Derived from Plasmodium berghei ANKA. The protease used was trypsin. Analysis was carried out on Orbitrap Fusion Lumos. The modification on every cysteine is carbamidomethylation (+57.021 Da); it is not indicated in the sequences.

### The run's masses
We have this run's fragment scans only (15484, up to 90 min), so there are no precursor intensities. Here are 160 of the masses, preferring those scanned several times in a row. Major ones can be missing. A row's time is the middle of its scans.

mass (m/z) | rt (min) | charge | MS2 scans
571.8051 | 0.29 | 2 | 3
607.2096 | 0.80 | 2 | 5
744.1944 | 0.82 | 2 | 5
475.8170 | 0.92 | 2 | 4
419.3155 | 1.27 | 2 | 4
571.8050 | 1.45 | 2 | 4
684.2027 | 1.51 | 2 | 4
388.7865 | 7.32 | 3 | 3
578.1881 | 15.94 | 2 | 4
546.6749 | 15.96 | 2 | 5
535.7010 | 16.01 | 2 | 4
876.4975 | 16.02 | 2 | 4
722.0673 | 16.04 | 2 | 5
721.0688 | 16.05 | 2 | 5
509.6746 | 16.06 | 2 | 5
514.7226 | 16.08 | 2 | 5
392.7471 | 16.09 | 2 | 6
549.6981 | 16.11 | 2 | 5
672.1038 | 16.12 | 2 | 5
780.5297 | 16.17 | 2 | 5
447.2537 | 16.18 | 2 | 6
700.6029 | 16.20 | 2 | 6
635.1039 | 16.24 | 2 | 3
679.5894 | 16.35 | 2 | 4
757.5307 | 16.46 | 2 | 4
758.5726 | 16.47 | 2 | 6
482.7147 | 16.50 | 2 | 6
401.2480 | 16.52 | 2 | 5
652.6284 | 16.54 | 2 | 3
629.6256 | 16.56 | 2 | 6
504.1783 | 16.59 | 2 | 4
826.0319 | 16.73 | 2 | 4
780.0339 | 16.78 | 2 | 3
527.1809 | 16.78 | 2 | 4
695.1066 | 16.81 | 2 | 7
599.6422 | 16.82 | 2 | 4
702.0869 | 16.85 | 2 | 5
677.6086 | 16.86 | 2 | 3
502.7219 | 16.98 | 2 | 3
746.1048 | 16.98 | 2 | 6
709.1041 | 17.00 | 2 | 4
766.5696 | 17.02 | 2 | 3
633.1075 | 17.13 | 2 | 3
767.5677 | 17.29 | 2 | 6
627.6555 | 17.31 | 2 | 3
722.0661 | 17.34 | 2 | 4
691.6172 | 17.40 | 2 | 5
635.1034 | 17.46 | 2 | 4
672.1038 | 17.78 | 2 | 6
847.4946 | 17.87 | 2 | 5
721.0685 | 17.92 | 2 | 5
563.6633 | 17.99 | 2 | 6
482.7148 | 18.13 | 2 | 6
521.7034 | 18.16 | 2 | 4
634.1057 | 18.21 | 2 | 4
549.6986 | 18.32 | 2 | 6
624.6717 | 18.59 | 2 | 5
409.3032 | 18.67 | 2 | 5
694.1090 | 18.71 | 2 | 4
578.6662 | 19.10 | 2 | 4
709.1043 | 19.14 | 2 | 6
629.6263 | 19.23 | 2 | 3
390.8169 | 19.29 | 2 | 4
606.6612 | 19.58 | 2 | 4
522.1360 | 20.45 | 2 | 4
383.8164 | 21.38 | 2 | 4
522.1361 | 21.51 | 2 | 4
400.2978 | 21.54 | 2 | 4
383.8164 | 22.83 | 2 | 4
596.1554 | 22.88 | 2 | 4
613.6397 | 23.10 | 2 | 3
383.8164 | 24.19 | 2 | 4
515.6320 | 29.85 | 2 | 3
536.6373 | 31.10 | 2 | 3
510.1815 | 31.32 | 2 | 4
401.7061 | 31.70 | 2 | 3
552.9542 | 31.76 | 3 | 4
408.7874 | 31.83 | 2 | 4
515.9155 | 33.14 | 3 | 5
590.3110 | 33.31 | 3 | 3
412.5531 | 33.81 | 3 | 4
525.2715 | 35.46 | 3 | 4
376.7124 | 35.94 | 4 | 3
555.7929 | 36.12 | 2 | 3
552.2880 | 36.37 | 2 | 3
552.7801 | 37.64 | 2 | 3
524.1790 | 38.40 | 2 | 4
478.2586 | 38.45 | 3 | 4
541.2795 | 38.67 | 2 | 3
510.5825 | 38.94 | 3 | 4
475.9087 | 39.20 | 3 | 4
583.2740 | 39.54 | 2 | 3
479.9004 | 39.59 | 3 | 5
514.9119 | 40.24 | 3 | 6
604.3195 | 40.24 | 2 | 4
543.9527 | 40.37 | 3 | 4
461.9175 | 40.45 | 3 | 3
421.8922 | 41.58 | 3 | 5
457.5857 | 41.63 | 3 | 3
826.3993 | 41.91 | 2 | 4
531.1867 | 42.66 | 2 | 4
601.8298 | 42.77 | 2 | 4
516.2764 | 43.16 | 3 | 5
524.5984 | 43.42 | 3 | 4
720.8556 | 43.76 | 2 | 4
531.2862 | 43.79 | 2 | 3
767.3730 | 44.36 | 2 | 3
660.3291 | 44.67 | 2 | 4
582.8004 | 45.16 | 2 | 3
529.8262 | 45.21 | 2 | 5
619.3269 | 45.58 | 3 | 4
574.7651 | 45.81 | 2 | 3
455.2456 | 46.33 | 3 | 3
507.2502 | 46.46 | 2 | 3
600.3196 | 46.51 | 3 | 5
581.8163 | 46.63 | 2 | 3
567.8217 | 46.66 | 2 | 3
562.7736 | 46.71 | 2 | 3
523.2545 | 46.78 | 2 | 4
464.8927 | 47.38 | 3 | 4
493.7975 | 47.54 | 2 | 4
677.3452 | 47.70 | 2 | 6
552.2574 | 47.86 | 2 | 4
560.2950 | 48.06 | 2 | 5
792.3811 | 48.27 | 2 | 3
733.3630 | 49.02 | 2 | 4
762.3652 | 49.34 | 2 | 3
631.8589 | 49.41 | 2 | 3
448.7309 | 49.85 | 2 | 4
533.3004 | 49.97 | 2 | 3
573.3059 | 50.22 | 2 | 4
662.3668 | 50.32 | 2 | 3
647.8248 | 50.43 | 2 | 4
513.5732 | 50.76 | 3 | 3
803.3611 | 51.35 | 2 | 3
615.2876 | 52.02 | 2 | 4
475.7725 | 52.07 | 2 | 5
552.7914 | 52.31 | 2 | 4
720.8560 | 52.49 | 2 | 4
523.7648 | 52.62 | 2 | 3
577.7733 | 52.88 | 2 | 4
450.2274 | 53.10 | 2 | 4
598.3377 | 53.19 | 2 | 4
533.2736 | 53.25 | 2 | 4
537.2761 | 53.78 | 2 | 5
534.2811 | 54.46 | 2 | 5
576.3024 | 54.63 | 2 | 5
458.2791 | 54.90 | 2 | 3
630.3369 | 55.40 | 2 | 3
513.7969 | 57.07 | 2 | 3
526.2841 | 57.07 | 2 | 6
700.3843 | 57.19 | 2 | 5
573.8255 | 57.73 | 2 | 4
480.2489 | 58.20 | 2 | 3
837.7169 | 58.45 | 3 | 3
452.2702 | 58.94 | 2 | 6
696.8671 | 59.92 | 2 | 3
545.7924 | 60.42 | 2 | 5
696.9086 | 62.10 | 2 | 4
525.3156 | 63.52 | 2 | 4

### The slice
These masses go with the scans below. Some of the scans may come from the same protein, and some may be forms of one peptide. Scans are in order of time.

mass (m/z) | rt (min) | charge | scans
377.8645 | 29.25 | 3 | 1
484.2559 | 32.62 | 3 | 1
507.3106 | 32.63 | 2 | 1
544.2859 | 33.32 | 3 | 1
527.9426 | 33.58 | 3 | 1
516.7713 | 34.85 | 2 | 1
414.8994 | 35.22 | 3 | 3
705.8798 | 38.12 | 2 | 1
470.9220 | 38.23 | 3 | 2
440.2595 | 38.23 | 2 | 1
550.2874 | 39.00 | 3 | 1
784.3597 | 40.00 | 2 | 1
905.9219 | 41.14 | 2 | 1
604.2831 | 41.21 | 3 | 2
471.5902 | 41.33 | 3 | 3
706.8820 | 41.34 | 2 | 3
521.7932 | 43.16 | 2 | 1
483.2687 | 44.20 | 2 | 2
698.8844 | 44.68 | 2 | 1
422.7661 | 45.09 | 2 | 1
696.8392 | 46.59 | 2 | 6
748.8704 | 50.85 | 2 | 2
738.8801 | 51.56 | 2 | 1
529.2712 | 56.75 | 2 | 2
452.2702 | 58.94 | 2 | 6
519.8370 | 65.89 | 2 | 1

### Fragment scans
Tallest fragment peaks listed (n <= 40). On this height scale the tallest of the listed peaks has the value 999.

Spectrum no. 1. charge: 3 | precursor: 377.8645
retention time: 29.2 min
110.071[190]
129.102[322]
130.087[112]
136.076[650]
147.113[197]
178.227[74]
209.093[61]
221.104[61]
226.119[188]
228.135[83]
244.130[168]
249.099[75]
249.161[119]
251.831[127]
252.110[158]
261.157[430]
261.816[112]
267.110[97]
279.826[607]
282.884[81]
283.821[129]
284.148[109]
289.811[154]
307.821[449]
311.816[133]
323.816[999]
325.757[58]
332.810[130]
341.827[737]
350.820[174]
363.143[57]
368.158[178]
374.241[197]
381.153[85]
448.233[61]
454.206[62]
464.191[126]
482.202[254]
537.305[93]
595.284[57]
Matched peaks: {"y1": 147.113, "y2": 261.157, "y3": 374.241, "y4": 537.305, "b3": 368.158, "b4": 482.202, "b5": 595.284, "y1-H2O": 129.102, "y1-NH3": 130.087, "y2-NH3": 244.130, "b4-H2O": 464.191, "a4": 454.206, "int(EHN-H2O)": 363.143, "int(EHN)": 381.153, "imm(H)": 110.071, "imm(Y)": 136.076}
Call: TEHNIYINK
Confidence: 99%

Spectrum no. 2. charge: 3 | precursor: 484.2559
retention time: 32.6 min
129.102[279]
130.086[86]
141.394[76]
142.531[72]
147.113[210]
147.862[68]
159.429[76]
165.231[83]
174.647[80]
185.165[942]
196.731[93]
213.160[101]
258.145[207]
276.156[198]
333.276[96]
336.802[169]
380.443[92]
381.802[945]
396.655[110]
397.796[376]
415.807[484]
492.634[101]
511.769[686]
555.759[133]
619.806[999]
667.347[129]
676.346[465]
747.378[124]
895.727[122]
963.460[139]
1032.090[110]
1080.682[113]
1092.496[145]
Matched peaks: {"y1": 147.113, "y2": 276.156, "y8²⁺": 511.769, "y10²⁺": 619.806, "y11²⁺": 676.346, "b2": 213.160, "y1-H2O": 129.102, "y1-NH3": 130.086, "y2-H2O": 258.145, "y11-H2O²⁺": 667.347, "a2": 185.165}
Call: VITDFRDKAEEK
Confidence: 90%

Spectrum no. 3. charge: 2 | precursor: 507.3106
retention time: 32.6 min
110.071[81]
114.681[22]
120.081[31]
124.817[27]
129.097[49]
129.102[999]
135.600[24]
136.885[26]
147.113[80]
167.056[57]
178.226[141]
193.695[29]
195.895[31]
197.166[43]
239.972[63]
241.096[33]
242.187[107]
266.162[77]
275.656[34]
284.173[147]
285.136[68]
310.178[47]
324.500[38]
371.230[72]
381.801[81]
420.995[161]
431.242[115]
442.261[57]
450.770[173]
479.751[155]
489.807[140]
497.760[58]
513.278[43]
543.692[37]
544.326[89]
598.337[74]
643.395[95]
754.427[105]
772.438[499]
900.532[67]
Matched peaks: {"y1": 147.113, "y2": 284.173, "y3": 431.242, "y4": 544.326, "y5": 643.395, "y6": 772.438, "y7": 900.532, "y7²⁺": 450.770, "b2": 242.187, "b3": 371.230, "y1-H2O": 129.102, "y2-H2O": 266.162, "y6-H2O": 754.427, "y7-NH3²⁺": 442.261, "int(FH)": 285.136, "imm(H)": 110.071, "imm(F)": 120.081}
Call: IKEVIFHK
Confidence: 99%

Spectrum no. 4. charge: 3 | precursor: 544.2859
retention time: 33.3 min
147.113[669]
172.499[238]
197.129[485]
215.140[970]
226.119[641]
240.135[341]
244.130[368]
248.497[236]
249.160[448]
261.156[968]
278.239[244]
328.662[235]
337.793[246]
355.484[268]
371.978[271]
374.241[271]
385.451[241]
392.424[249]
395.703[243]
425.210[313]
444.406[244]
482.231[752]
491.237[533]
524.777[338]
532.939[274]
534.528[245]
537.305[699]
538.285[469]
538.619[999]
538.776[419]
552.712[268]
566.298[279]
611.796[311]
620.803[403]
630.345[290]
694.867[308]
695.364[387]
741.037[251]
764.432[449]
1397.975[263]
Relative to scan 1, the neutral mass is about 499.26 Da heavier. Recurring here: that scan's y1, y2, y3 and y4.
Matched peaks: {"y1": 147.113, "y2": 261.156, "y3": 374.241, "y4": 537.305, "y6": 764.432, "y9²⁺": 566.298, "y10²⁺": 630.345, "y11²⁺": 694.867, "b8²⁺": 491.237, "y2-NH3": 244.130, "b7-H2O²⁺": 425.210, "b8-H2O²⁺": 482.231, "b9-H2O²⁺": 538.776, "b10-NH3²⁺": 620.803, "a2": 215.140, "precursor-H2O³⁺": 538.285, "precursor-NH3³⁺": 538.619, "y11²⁺ iso1": 695.364}
Call: ELEKTEHNIYINK
Confidence: 99%

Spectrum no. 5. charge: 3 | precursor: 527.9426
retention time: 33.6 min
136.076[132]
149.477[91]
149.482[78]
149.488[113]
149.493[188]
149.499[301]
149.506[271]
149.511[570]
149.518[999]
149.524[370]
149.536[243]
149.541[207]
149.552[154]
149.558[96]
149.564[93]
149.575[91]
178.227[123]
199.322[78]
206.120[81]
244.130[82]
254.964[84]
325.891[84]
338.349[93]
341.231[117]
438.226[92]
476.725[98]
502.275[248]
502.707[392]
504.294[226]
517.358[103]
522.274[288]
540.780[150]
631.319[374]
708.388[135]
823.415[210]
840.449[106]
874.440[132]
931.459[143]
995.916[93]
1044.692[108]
Matched peaks: {"y4": 502.275, "y5": 631.319, "y7": 874.440, "y8": 931.459, "b3": 341.231, "b4": 504.294, "b6": 708.388, "b7": 823.415, "b9²⁺": 540.780, "precursor-NH3³⁺": 522.274, "imm(Y)": 136.076}
Call: RAIYFGDKENVNR
Confidence: 99%

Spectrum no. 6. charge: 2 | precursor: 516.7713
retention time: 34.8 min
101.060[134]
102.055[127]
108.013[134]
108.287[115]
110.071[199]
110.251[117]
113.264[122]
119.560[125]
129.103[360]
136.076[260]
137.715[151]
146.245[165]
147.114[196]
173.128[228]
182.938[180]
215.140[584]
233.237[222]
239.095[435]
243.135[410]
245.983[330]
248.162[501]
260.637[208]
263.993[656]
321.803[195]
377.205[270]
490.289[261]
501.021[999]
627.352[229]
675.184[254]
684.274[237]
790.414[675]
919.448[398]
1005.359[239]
Matched peaks: {"y1": 147.114, "y2": 248.162, "y3": 377.205, "y4": 490.289, "y5": 627.352, "y6": 790.414, "y7": 919.448, "b2": 243.135, "y1-H2O": 129.103, "a2": 215.140, "imm(E)": 102.055, "imm(H)": 110.071, "imm(Y)": 136.076}
Call: IEYHLETK
Confidence: 99%

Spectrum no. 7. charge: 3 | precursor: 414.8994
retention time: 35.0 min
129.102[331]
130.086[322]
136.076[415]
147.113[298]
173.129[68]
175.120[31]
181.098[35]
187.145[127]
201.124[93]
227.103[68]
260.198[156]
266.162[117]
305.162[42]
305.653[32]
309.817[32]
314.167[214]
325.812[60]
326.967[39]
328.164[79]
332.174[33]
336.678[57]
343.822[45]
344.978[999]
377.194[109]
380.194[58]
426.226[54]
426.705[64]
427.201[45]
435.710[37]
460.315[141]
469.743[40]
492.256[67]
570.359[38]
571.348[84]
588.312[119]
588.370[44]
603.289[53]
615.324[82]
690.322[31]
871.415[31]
Matched peaks: {"y1": 147.113, "y2": 260.198, "y3²⁺": 187.145, "y4": 460.315, "y5": 588.370, "b2": 266.162, "b4": 492.256, "b5²⁺": 328.164, "b7²⁺": 435.710, "y1-H2O": 129.102, "y1-NH3": 130.086, "y5-H2O": 570.359, "y5-NH3": 571.348, "b7-H2O²⁺": 426.705, "b7-NH3²⁺": 427.201, "int(SL-CO)": 173.129, "int(SL)": 201.124, "int(PE)": 227.103, "imm(Y)": 136.076}
Call: HKPEYQSLLK
Confidence: 99%

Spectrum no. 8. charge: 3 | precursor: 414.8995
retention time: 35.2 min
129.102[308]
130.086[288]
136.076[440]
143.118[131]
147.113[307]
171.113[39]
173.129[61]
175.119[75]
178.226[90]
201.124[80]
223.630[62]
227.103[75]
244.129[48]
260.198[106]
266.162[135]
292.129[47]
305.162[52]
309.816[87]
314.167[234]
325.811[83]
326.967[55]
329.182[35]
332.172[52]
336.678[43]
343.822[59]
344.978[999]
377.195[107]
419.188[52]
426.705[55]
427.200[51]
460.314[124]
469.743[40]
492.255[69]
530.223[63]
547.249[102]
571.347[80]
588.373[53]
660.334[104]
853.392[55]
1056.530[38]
The same precursor as scan 7 and at about the same time. Recurring here: scan 7's b2, b4, y1, y2, y4 and y5.
Matched peaks: {"y1": 147.113, "y2": 260.198, "y4": 460.314, "y5": 588.373, "b2": 266.162, "b4": 492.255, "y1-H2O": 129.102, "y1-NH3": 130.086, "y5-NH3": 571.347, "b7-NH3": 853.392, "b7-H2O²⁺": 426.705, "b7-NH3²⁺": 427.200, "int(QSL)": 329.182, "imm(Y)": 136.076}
Call: HKPEYQSLLK
Confidence: 99%

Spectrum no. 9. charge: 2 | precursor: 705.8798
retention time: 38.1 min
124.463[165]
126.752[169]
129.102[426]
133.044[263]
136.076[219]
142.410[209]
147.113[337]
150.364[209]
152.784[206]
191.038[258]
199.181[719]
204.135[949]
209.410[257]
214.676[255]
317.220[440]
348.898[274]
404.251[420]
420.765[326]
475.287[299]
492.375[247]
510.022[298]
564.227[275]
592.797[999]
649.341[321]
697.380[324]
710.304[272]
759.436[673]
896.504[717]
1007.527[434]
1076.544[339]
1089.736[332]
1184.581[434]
Matched peaks: {"y1": 147.113, "y2": 204.135, "y3": 317.220, "y4": 404.251, "y5": 475.287, "y8": 759.436, "y9": 896.504, "y11": 1184.581, "y11²⁺": 592.797, "y12²⁺": 649.341, "y1-H2O": 129.102, "b10-H2O": 1076.544, "a2": 199.181, "imm(C(cam))": 133.044}
Call: IICQHGNIASLGK
Confidence: 99%

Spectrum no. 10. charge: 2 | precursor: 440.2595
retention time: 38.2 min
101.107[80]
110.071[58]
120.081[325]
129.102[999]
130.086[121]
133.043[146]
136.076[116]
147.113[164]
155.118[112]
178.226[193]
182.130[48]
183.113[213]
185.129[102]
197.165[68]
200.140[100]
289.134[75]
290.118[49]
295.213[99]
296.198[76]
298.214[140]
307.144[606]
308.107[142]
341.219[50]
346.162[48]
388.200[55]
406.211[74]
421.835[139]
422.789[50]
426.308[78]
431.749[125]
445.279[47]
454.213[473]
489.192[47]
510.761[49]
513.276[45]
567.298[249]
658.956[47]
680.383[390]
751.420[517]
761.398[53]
Matched peaks: {"y1": 147.113, "y2": 307.144, "y3": 454.213, "y4": 567.298, "y5": 680.383, "y6": 751.420, "b2": 200.140, "b4": 426.308, "y1-H2O": 129.102, "y1-NH3": 130.086, "y2-H2O": 289.134, "y2-NH3": 290.118, "b2-H2O": 182.130, "b2-NH3": 183.113, "b3-H2O": 295.213, "b3-NH3": 296.198, "a1": 101.107, "precursor-NH3²⁺": 431.749, "int(AL)": 185.129, "int(ALL)": 298.214, "int(FC)": 308.107, "int(ALLF)": 445.279, "imm(F)": 120.081, "imm(C(cam))": 133.043}
Call: KALLFCK
Confidence: 99%

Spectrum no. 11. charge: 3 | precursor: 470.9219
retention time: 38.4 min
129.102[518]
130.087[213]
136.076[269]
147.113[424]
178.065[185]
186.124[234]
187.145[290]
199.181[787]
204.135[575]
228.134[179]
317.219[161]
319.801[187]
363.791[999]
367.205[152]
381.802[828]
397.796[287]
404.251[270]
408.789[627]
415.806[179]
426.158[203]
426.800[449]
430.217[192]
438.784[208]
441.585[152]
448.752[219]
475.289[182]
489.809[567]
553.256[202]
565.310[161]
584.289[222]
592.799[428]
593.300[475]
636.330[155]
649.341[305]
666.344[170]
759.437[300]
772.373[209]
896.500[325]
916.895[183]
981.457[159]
Same neutral mass as scan 9, in a different charge state and at about the same time. Shared peaks include scan 9's y2, y3, y4, y5, y8, y9, y11²⁺ and y12²⁺.
Matched peaks: {"y1": 147.113, "y2": 204.135, "y3": 317.219, "y4": 404.251, "y5": 475.289, "y8": 759.437, "y9": 896.500, "y9²⁺": 448.752, "y11²⁺": 592.799, "y12²⁺": 649.341, "y1-H2O": 129.102, "y1-NH3": 130.087, "y2-H2O": 186.124, "y11-NH3²⁺": 584.289, "a2": 199.181, "int(CQH)": 426.158, "y11²⁺ iso1": 593.300}
Call: IICQHGNIASLGK
Confidence: 99%

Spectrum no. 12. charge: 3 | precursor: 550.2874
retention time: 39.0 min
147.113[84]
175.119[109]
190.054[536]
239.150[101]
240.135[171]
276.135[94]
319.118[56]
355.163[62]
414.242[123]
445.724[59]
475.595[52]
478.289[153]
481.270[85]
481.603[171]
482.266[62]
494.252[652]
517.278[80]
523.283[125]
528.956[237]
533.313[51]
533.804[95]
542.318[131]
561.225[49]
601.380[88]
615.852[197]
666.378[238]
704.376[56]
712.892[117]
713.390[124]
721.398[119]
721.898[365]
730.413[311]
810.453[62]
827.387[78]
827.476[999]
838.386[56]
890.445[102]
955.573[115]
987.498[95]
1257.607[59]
Matched peaks: {"y1": 175.119, "y5": 601.380, "y7": 827.476, "y7²⁺": 414.242, "y8": 955.573, "y8²⁺": 478.289, "y9²⁺": 542.318, "y10²⁺": 615.852, "y11²⁺": 666.378, "b1": 190.054, "y6-NH3": 713.390, "y7-NH3": 810.453, "y9-H2O²⁺": 533.313, "y9-NH3²⁺": 533.804, "y12-H2O²⁺": 721.398, "y12-NH3²⁺": 721.898, "b3-CH4SO": 355.163, "precursor-CH4SO³⁺": 528.956, "int(FQ)": 276.135}
Call: (+42.01)-M(+15.99)QTFQKPENALKR
Confidence: 99%

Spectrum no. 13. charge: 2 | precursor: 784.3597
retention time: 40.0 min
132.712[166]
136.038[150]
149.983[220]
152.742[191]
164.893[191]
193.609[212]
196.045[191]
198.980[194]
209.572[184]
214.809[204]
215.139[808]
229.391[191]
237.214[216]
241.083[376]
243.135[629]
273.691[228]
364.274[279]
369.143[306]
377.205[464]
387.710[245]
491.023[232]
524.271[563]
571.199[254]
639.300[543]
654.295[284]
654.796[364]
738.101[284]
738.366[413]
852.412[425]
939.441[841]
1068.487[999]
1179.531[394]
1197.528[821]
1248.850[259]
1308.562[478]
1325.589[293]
Matched peaks: {"y3": 377.205, "y4": 524.271, "y5": 639.300, "y6": 738.366, "y7": 852.412, "y8": 939.441, "y9": 1068.487, "y10": 1197.528, "y11": 1325.589, "b2": 243.135, "y11-NH3": 1308.562, "y11-H2O²⁺": 654.295, "a2": 215.139, "y11-H2O²⁺ iso1": 654.796}
Call: IEQEESNVDFTEK
Confidence: 99%

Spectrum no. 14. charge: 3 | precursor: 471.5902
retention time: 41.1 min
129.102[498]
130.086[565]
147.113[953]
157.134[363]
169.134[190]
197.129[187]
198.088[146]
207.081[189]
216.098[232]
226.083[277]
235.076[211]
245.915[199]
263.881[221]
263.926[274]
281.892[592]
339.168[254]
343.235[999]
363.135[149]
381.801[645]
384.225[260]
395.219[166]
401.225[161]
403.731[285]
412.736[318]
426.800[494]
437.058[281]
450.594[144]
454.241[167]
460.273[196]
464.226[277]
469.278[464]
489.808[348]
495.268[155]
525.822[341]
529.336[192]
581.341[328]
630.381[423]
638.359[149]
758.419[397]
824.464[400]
Matched peaks: {"y1": 147.113, "y3": 343.235, "y5": 529.336, "y6": 630.381, "y7²⁺": 384.225, "y8": 824.464, "y8²⁺": 412.736, "y9²⁺": 469.278, "y10²⁺": 525.822, "b2": 235.076, "b3": 363.135, "y1-H2O": 129.102, "y1-NH3": 130.086, "y8-H2O²⁺": 403.731, "y9-H2O²⁺": 460.273, "y11-NH3²⁺": 581.341, "a2": 207.081, "int(VP-CO)": 169.134, "int(VP)": 197.129, "int(SQ-H2O)": 198.088, "int(SQ)": 216.098}
Call: M(+15.99)SQLLGHTSVPVK
Confidence: 99%

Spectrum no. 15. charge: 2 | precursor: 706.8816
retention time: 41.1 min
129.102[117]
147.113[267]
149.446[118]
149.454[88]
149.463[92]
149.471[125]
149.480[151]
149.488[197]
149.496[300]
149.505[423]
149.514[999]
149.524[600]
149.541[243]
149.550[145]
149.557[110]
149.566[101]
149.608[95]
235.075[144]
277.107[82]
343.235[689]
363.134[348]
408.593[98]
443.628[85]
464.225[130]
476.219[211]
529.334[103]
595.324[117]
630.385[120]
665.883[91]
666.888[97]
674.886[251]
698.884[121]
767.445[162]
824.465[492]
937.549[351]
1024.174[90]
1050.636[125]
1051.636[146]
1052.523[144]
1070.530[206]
Same neutral mass as scan 14, in a different charge state and at about the same time. Shared peaks include scan 14's b2, b3, y1, y3, y5, y6 and y8.
Matched peaks: {"y1": 147.113, "y3": 343.235, "y5": 529.334, "y6": 630.385, "y7": 767.445, "y8": 824.465, "y9": 937.549, "y10": 1050.636, "b2": 235.075, "b3": 363.134, "b4": 476.219, "b10": 1070.530, "y1-H2O": 129.102, "b10-H2O": 1052.523, "precursor-CH4SO²⁺": 674.886, "y10 iso1": 1051.636}
Call: M(+15.99)SQLLGHTSVPVK
Confidence: 99%

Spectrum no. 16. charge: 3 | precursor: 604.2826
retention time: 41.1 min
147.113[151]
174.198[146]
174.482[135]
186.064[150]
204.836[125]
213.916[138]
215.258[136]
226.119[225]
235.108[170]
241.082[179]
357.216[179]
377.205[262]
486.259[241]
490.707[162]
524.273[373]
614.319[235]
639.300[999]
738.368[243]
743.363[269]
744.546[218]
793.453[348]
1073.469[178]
Against scan 13, this peptide measures about 243.12 Da heavier. Recurring here: that scan's y3, y4, y5 and y6. Moved by the same mass: that scan's b2 to 486.259 (b4 here).
Matched peaks: {"y1": 147.113, "y3": 377.205, "y4": 524.273, "y5": 639.300, "y6": 738.368, "b3": 357.216, "b4": 486.259, "b5": 614.319, "b6": 743.363, "b9": 1073.469, "b2-H2O": 226.119}
Call: DKIEQEESNVDFTEK
Confidence: 99%

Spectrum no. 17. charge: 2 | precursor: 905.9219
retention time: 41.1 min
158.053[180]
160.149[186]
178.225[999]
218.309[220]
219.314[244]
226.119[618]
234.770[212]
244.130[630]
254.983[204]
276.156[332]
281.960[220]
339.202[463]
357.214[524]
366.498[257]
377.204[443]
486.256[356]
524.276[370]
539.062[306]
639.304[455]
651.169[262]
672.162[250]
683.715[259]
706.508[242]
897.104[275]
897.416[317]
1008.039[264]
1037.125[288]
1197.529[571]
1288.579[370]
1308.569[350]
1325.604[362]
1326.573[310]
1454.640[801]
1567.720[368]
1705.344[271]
The same neutral mass as scan 16, in a different charge state and at about the same time. Recurring here: that scan's b3, b4, y3, y4 and y5.
Matched peaks: {"y2": 276.156, "y3": 377.204, "y4": 524.276, "y5": 639.304, "y10": 1197.529, "y11": 1325.604, "y12": 1454.640, "y13": 1567.720, "b2": 244.130, "b3": 357.214, "b4": 486.256, "y11-NH3": 1308.569, "b2-H2O": 226.119, "b3-H2O": 339.202, "precursor-NH3²⁺": 897.416}
Call: DKIEQEESNVDFTEK
Confidence: 99%

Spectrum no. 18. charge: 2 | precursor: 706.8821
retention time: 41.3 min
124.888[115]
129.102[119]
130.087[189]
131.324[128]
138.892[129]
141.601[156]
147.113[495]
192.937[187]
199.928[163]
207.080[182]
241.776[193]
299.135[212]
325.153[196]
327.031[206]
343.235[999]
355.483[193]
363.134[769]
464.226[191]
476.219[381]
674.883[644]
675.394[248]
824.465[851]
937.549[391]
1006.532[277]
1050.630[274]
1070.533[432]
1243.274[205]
Same neutral mass as scan 14, in a different charge state and at about the same time. Shared peaks include scan 14's b3, y1, y3 and y8.
Matched peaks: {"y1": 147.113, "y3": 343.235, "y8": 824.465, "y9": 937.549, "y10": 1050.630, "b3": 363.134, "b4": 476.219, "b10": 1070.533, "y1-H2O": 129.102, "y1-NH3": 130.087, "b3-CH4SO": 299.135, "b10-CH4SO": 1006.532, "a2": 207.080, "precursor-CH4SO²⁺": 674.883}
Call: M(+15.99)SQLLGHTSVPVK
Confidence: 90%

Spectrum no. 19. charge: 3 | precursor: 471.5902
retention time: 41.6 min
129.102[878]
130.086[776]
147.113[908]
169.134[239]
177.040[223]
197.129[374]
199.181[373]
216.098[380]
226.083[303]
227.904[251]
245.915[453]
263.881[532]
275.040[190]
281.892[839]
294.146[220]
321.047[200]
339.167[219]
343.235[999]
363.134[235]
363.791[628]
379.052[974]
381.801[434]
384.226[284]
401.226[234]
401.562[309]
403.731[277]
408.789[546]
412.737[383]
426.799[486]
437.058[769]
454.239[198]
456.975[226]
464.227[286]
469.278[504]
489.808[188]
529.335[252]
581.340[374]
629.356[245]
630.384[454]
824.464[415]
Same precursor as scan 14. Shared peaks include that scan's y1, y3, y5, y6, y7²⁺, y8, y8²⁺ and y9²⁺.
Matched peaks: {"y1": 147.113, "y3": 343.235, "y5": 529.335, "y6": 630.384, "y7²⁺": 384.226, "y8": 824.464, "y8²⁺": 412.737, "y9²⁺": 469.278, "b3": 363.134, "y1-H2O": 129.102, "y1-NH3": 130.086, "y8-H2O²⁺": 403.731, "y11-NH3²⁺": 581.340}
Call: M(+15.99)SQLLGHTSVPVK
Confidence: 99%

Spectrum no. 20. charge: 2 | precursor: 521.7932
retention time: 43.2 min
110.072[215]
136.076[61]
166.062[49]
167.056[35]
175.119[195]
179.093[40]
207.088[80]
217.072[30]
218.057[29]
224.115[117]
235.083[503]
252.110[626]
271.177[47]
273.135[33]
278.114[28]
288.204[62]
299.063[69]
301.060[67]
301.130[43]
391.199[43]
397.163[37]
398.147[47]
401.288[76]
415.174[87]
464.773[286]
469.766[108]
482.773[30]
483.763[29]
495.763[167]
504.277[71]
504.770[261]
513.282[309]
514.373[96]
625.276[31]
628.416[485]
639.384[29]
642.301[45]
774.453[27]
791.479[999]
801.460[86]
Matched peaks: {"y1": 175.119, "y2": 288.204, "y3": 401.288, "y4": 514.373, "y5": 628.416, "y6": 791.479, "y7²⁺": 464.773, "b2": 252.110, "b3": 415.174, "b5": 642.301, "y2-NH3": 271.177, "y6-NH3": 774.453, "b2-NH3": 235.083, "b3-H2O": 397.163, "b3-NH3": 398.147, "b5-NH3": 625.276, "a2": 224.115, "precursor-NH3²⁺": 513.282, "int(HY-CO)": 273.135, "int(YN)": 278.114, "int(HY)": 301.130, "int(YNL)": 391.199, "imm(H)": 110.072, "imm(Y)": 136.076}
Call: NHYNLILR
Confidence: 99%

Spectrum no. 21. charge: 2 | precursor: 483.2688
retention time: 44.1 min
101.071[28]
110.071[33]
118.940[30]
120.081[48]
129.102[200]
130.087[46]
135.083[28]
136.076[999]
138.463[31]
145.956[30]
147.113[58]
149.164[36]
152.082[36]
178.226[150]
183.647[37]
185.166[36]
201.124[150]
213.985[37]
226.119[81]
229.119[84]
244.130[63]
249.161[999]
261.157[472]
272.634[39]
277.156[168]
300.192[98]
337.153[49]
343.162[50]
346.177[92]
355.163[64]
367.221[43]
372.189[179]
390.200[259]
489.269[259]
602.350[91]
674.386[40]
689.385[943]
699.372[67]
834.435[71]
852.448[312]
Matched peaks: {"y1": 147.113, "y2": 261.157, "y3": 390.200, "y4": 489.269, "y5": 602.350, "y6": 689.385, "y7": 852.448, "b2": 277.156, "y1-H2O": 129.102, "y1-NH3": 130.087, "y2-NH3": 244.130, "y3-H2O": 372.189, "y7-H2O": 834.435, "b3-H2O": 346.177, "a2": 249.161, "int(SL)": 201.124, "int(VE)": 229.119, "int(SLV)": 300.192, "int(VEN)": 343.162, "imm(Y)": 136.076}
Call: LYSLVENK
Confidence: 99%

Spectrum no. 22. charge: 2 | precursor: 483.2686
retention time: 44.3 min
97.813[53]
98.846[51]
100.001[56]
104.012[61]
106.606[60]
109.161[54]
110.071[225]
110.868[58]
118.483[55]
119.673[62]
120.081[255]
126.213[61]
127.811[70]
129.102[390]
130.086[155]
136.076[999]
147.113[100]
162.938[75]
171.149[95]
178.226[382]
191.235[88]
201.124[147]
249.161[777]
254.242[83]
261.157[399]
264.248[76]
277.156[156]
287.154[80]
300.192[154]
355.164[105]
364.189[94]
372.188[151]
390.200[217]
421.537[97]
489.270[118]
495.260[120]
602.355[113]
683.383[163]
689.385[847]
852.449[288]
The same precursor as scan 21 and at about the same time. Shared peaks include scan 21's b2, y1, y2, y3, y4, y5, y6 and y7.
Matched peaks: {"y1": 147.113, "y2": 261.157, "y3": 390.200, "y4": 489.270, "y5": 602.355, "y6": 689.385, "y7": 852.449, "b2": 277.156, "b3": 364.189, "y1-H2O": 129.102, "y1-NH3": 130.086, "y3-H2O": 372.188, "a2": 249.161, "int(SL)": 201.124, "int(SLV)": 300.192, "imm(Y)": 136.076}
Call: LYSLVENK
Confidence: 99%

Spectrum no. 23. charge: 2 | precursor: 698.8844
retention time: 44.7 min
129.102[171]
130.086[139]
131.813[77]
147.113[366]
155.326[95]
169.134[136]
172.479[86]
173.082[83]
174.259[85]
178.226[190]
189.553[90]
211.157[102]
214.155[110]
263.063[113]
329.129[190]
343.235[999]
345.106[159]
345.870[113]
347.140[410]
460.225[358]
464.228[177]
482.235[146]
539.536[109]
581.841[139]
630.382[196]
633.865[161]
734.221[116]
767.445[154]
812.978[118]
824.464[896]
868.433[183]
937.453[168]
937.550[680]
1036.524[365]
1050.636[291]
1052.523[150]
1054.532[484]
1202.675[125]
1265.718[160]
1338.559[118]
Relative to scan 15, this peptide measures about 15.99 Da lighter. The peaks in common include that scan's y1, y3, y6, y7, y8, y9 and y10. Shifted by that mass: scan 15's b3 to 347.140, b4 to 460.225, b10 to 1054.532.
Matched peaks: {"y1": 147.113, "y3": 343.235, "y6": 630.382, "y7": 767.445, "y8": 824.464, "y9": 937.550, "y10": 1050.636, "y12": 1265.718, "b3": 347.140, "b4": 460.225, "b8": 868.433, "b10": 1054.532, "y1-H2O": 129.102, "y1-NH3": 130.086, "b3-H2O": 329.129, "b9-H2O": 937.453, "b10-H2O": 1036.524}
Call: MSQLLGHTSVPVK
Confidence: 99%

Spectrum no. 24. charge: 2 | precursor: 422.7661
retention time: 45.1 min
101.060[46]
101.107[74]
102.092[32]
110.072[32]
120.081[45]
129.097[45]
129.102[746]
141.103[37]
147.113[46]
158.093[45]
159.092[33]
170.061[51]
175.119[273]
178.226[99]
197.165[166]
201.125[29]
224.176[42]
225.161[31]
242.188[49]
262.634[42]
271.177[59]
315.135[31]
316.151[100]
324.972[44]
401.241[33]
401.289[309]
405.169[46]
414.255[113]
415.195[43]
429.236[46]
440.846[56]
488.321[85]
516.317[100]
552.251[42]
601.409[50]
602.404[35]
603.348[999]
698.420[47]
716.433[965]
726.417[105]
Matched peaks: {"y1": 175.119, "y3": 401.289, "y4": 516.317, "y5": 603.348, "y6": 716.433, "b2": 242.188, "y1-NH3": 158.093, "y2-NH3": 271.177, "y6-H2O": 698.420, "b2-H2O": 224.176, "b2-NH3": 225.161, "a1": 101.107, "precursor-NH3²⁺": 414.255, "int(LS)": 201.125, "int(LSD)": 316.151, "int(LSDL)": 429.236}
Call: KLSDLLR
Confidence: 99%

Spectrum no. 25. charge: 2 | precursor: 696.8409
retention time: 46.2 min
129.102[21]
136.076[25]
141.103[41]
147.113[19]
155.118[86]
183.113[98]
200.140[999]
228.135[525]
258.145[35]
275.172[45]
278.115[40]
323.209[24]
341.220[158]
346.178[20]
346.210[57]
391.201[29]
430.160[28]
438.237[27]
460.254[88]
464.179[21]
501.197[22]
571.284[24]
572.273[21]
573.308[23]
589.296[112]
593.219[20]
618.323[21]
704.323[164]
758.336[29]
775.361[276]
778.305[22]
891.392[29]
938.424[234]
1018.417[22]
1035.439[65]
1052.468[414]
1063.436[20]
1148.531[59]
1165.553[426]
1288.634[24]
Matched peaks: {"y1": 147.113, "y2": 275.172, "y3": 346.210, "y4": 460.254, "y5": 589.296, "y6": 704.323, "y7": 775.361, "y8": 938.424, "y9": 1052.468, "y10": 1165.553, "b2": 228.135, "b3": 341.220, "b5": 618.323, "y1-H2O": 129.102, "y2-NH3": 258.145, "y5-H2O": 571.284, "y5-NH3": 572.273, "y7-NH3": 758.336, "y9-NH3": 1035.439, "y10-NH3": 1148.531, "b3-H2O": 323.209, "b4-NH3": 438.237, "a2": 200.140, "int(NY)": 278.115, "int(LNY)": 391.201, "int(ADEN)": 430.160, "int(NYAD)": 464.179, "imm(Y)": 136.076}
Call: NILNYADENAQK
Confidence: 99%

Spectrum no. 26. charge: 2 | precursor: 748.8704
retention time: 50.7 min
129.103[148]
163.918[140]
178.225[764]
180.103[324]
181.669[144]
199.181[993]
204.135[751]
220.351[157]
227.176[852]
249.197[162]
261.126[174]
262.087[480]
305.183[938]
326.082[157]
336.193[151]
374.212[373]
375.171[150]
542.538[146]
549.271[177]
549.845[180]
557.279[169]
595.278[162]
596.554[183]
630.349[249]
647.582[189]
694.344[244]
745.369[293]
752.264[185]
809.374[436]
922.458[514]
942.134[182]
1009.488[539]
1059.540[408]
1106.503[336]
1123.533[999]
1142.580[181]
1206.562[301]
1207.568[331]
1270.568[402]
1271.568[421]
Matched peaks: {"y2": 204.135, "y3": 305.183, "y6": 694.344, "y7": 809.374, "y8": 922.458, "y9": 1009.488, "y10": 1123.533, "y11": 1270.568, "b2": 227.176, "b3": 374.212, "y1-H2O": 129.103, "y6-CH4SO": 630.349, "y10-CH4SO": 1059.540, "y10-NH3": 1106.503, "b5-H2O": 557.279, "a2": 199.181, "int(LM(+15.99))": 261.126, "int(M(+15.99)N)": 262.087, "int(LM(+15.99)N)": 375.171, "y11 iso1": 1271.568}
Call: ILM(+15.99)NSLDM(+15.99)EITGK
Confidence: 99%

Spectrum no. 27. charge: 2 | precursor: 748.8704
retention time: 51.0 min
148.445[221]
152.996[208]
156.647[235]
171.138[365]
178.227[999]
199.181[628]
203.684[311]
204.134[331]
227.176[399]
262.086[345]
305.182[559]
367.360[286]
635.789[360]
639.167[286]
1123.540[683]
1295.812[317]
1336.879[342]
Same precursor as scan 26 and at about the same time. Recurring here: scan 26's b2, y2, y3 and y10.
Matched peaks: {"y2": 204.134, "y3": 305.182, "y10": 1123.540, "y11²⁺": 635.789, "b2": 227.176, "a2": 199.181, "int(M(+15.99)N)": 262.086}
Call: ILM(+15.99)NSLDM(+15.99)EITGK
Confidence: 90%

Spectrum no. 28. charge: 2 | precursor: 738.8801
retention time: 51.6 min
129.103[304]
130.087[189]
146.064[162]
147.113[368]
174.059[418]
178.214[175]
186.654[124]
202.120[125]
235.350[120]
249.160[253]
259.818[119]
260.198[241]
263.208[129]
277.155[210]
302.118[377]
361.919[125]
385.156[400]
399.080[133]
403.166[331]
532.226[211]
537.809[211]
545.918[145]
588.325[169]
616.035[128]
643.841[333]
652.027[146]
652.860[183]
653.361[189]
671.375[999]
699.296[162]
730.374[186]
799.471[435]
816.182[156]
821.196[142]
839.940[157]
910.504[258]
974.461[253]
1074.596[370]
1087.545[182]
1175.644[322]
Matched peaks: {"y1": 147.113, "y2": 260.198, "y6": 671.375, "y7": 799.471, "y9": 1074.596, "y10": 1175.644, "y10²⁺": 588.325, "b1": 174.059, "b2": 302.118, "b3": 403.166, "y1-H2O": 129.103, "y1-NH3": 130.087, "y6-H2O": 653.361, "y8-NH3": 910.504, "y11-NH3²⁺": 643.841, "b3-H2O": 385.156, "b4-H2O": 532.226, "a1": 146.064, "precursor-NH3²⁺": 730.374}
Call: (+42.01)-MQTFQKPENALK
Confidence: 99%

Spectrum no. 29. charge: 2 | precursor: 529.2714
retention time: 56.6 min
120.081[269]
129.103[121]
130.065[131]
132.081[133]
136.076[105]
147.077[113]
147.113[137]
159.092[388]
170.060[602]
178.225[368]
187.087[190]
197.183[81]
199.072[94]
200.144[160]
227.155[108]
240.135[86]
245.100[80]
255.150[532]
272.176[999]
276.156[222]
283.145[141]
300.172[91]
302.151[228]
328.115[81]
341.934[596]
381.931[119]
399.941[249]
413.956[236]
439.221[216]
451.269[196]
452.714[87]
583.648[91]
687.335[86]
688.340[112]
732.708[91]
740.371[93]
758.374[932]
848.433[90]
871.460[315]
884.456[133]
Matched peaks: {"y1": 147.113, "y2": 276.156, "y3": 439.221, "y5": 687.335, "y6": 758.374, "y7": 871.460, "b2": 300.172, "y1-H2O": 129.103, "y6-H2O": 740.371, "a2": 272.176, "imm(F)": 120.081, "imm(Y)": 136.076, "imm(W)": 159.092}
Call: WIATFYEK
Confidence: 99%

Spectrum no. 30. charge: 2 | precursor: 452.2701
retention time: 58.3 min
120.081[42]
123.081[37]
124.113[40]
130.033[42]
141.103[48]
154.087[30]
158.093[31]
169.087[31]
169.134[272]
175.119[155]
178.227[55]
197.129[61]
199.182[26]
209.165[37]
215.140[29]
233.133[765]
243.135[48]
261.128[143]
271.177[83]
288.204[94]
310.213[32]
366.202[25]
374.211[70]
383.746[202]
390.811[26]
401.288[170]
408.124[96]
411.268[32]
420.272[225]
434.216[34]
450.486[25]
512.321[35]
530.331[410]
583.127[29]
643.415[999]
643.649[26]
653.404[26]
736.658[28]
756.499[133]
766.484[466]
Matched peaks: {"y1": 175.119, "y2": 288.204, "y3": 401.288, "y4": 530.331, "y5": 643.415, "y6": 756.499, "b2": 261.128, "b3": 374.211, "y1-NH3": 158.093, "y2-NH3": 271.177, "y4-H2O": 512.321, "b2-CH4SO": 197.129, "b3-CH4SO": 310.213, "a2": 233.133, "precursor-CH4SO²⁺": 420.272, "int(LE-CO)": 215.140, "int(LE)": 243.135}
Call: M(+15.99)ILEILR
Confidence: 99%

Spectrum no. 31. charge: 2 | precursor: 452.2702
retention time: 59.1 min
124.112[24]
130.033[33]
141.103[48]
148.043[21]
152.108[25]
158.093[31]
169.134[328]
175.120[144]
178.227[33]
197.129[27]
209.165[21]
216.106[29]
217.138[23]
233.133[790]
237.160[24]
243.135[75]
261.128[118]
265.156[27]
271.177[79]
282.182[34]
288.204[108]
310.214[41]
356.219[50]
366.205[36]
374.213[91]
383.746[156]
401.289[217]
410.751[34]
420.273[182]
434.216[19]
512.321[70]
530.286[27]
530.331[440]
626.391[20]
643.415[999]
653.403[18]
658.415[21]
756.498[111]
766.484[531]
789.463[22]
Same precursor as scan 30. The peaks in common include scan 30's b2, b3, y1, y2, y3, y4, y5 and y6.
Matched peaks: {"y1": 175.120, "y2": 288.204, "y3": 401.289, "y4": 530.331, "y5": 643.415, "y6": 756.498, "b2": 261.128, "b3": 374.213, "y1-NH3": 158.093, "y2-NH3": 271.177, "y4-H2O": 512.321, "y5-NH3": 626.391, "b2-CH4SO": 197.129, "b3-CH4SO": 310.214, "a2": 233.133, "precursor-CH4SO²⁺": 420.273, "int(LE)": 243.135, "int(ILE)": 356.219}
Call: M(+15.99)ILEILR
Confidence: 99%

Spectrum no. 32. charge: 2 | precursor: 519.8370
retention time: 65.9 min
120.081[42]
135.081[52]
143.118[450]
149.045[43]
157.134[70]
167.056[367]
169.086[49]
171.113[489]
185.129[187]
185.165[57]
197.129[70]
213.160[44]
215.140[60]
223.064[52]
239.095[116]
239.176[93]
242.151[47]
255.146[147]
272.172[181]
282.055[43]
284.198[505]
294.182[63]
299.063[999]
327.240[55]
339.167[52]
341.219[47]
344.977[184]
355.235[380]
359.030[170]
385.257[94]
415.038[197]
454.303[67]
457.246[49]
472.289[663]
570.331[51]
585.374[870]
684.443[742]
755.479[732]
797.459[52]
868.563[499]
Matched peaks: {"y2": 272.172, "y3": 385.257, "y4": 472.289, "y5": 585.374, "y6": 684.443, "y7": 755.479, "y8": 868.563, "b2": 171.113, "b3": 284.198, "b4": 355.235, "b5": 454.303, "y2-NH3": 255.146, "a2": 143.118, "a4": 327.240, "int(LA-CO)": 157.134, "int(LA)": 185.129, "int(VL-CO)": 185.165, "int(VL)": 213.160}
Call: AVLAVLSIPR
Confidence: 99%

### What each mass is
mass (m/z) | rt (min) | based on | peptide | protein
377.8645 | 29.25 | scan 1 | TEHNIYINK | Eukaryotic translation initiation factor 3 subunit A (A0A509AUK4)
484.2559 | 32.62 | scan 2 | VITDFRDKAEEK | Eukaryotic translation initiation factor 3 subunit A (A0A509AUK4)
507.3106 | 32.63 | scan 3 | IKEVIFHK | Eukaryotic translation initiation factor 3 subunit A (A0A509AUK4)
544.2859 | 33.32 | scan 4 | ELEKTEHNIYINK | Eukaryotic translation initiation factor 3 subunit A (A0A509AUK4)
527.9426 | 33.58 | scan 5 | RAIYFGDKENVNR | Eukaryotic translation initiation factor 3 subunit A (A0A509AUK4)
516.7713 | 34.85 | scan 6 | IEYHLETK | Eukaryotic translation initiation factor 3 subunit A (A0A509AUK4)
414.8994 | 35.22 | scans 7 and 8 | HKPEYQSLLK | Eukaryotic translation initiation factor 3 subunit A (A0A509AUK4)
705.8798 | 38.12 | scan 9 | IICQHGNIASLGK | Eukaryotic translation initiation factor 3 subunit A (A0A509AUK4)
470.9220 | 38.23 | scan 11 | IICQHGNIASLGK | Eukaryotic translation initiation factor 3 subunit A (A0A509AUK4)
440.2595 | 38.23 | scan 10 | KALLFCK | Eukaryotic translation initiation factor 3 subunit A (A0A509AUK4)
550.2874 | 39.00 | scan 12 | (+42.01)-M(+15.99)QTFQKPENALKR | Eukaryotic translation initiation factor 3 subunit A (A0A509AUK4)
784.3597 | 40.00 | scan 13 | IEQEESNVDFTEK | Eukaryotic translation initiation factor 3 subunit A (A0A509AUK4)
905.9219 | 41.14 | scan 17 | DKIEQEESNVDFTEK | Eukaryotic translation initiation factor 3 subunit A (A0A509AUK4)
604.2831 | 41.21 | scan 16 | DKIEQEESNVDFTEK | Eukaryotic translation initiation factor 3 subunit A (A0A509AUK4)
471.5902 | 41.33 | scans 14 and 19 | M(+15.99)SQLLGHTSVPVK | Eukaryotic translation initiation factor 3 subunit A (A0A509AUK4)
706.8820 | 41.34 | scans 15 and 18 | M(+15.99)SQLLGHTSVPVK | Eukaryotic translation initiation factor 3 subunit A (A0A509AUK4)
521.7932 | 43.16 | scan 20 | NHYNLILR | Eukaryotic translation initiation factor 3 subunit A (A0A509AUK4)
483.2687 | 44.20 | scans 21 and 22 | LYSLVENK | Eukaryotic translation initiation factor 3 subunit A (A0A509AUK4)
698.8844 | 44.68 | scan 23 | MSQLLGHTSVPVK | Eukaryotic translation initiation factor 3 subunit A (A0A509AUK4)
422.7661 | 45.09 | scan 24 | KLSDLLR | Eukaryotic translation initiation factor 3 subunit A (A0A509AUK4)
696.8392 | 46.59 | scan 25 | NILNYADENAQK | Eukaryotic translation initiation factor 3 subunit A (A0A509AUK4)
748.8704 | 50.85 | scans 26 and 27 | ILM(+15.99)NSLDM(+15.99)EITGK | Eukaryotic translation initiation factor 3 subunit A (A0A509AUK4)
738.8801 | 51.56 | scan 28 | (+42.01)-MQTFQKPENALK | Eukaryotic translation initiation factor 3 subunit A (A0A509AUK4)
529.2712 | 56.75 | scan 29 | WIATFYEK | Eukaryotic translation initiation factor 3 subunit A (A0A509AUK4)
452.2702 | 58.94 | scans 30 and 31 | M(+15.99)ILEILR | Eukaryotic translation initiation factor 3 subunit A (A0A509AUK4)
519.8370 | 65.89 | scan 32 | AVLAVLSIPR | Eukaryotic translation initiation factor 3 subunit A (A0A509AUK4)

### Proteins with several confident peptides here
- Scans 1, 2, 3, 4, 5, 6, 7, 8, 9, 10, 11, 12, 13, 14, 15, 16, 17, 18, 19, 20, 21, 22, 23, 24, 25, 26, 27, 28, 29, 30, 31 and 32: 22 peptides of Eukaryotic translation initiation factor 3 subunit A (PBANKA_1428700, A0A509AUK4). These scans cover residues 1-13, 77-101, 114-141, 159-165, 180-186, 196-210, 213-230, 325-332, 376-385, 404-416, 427-446, 462-482 and 536-548 of its 1263 residues.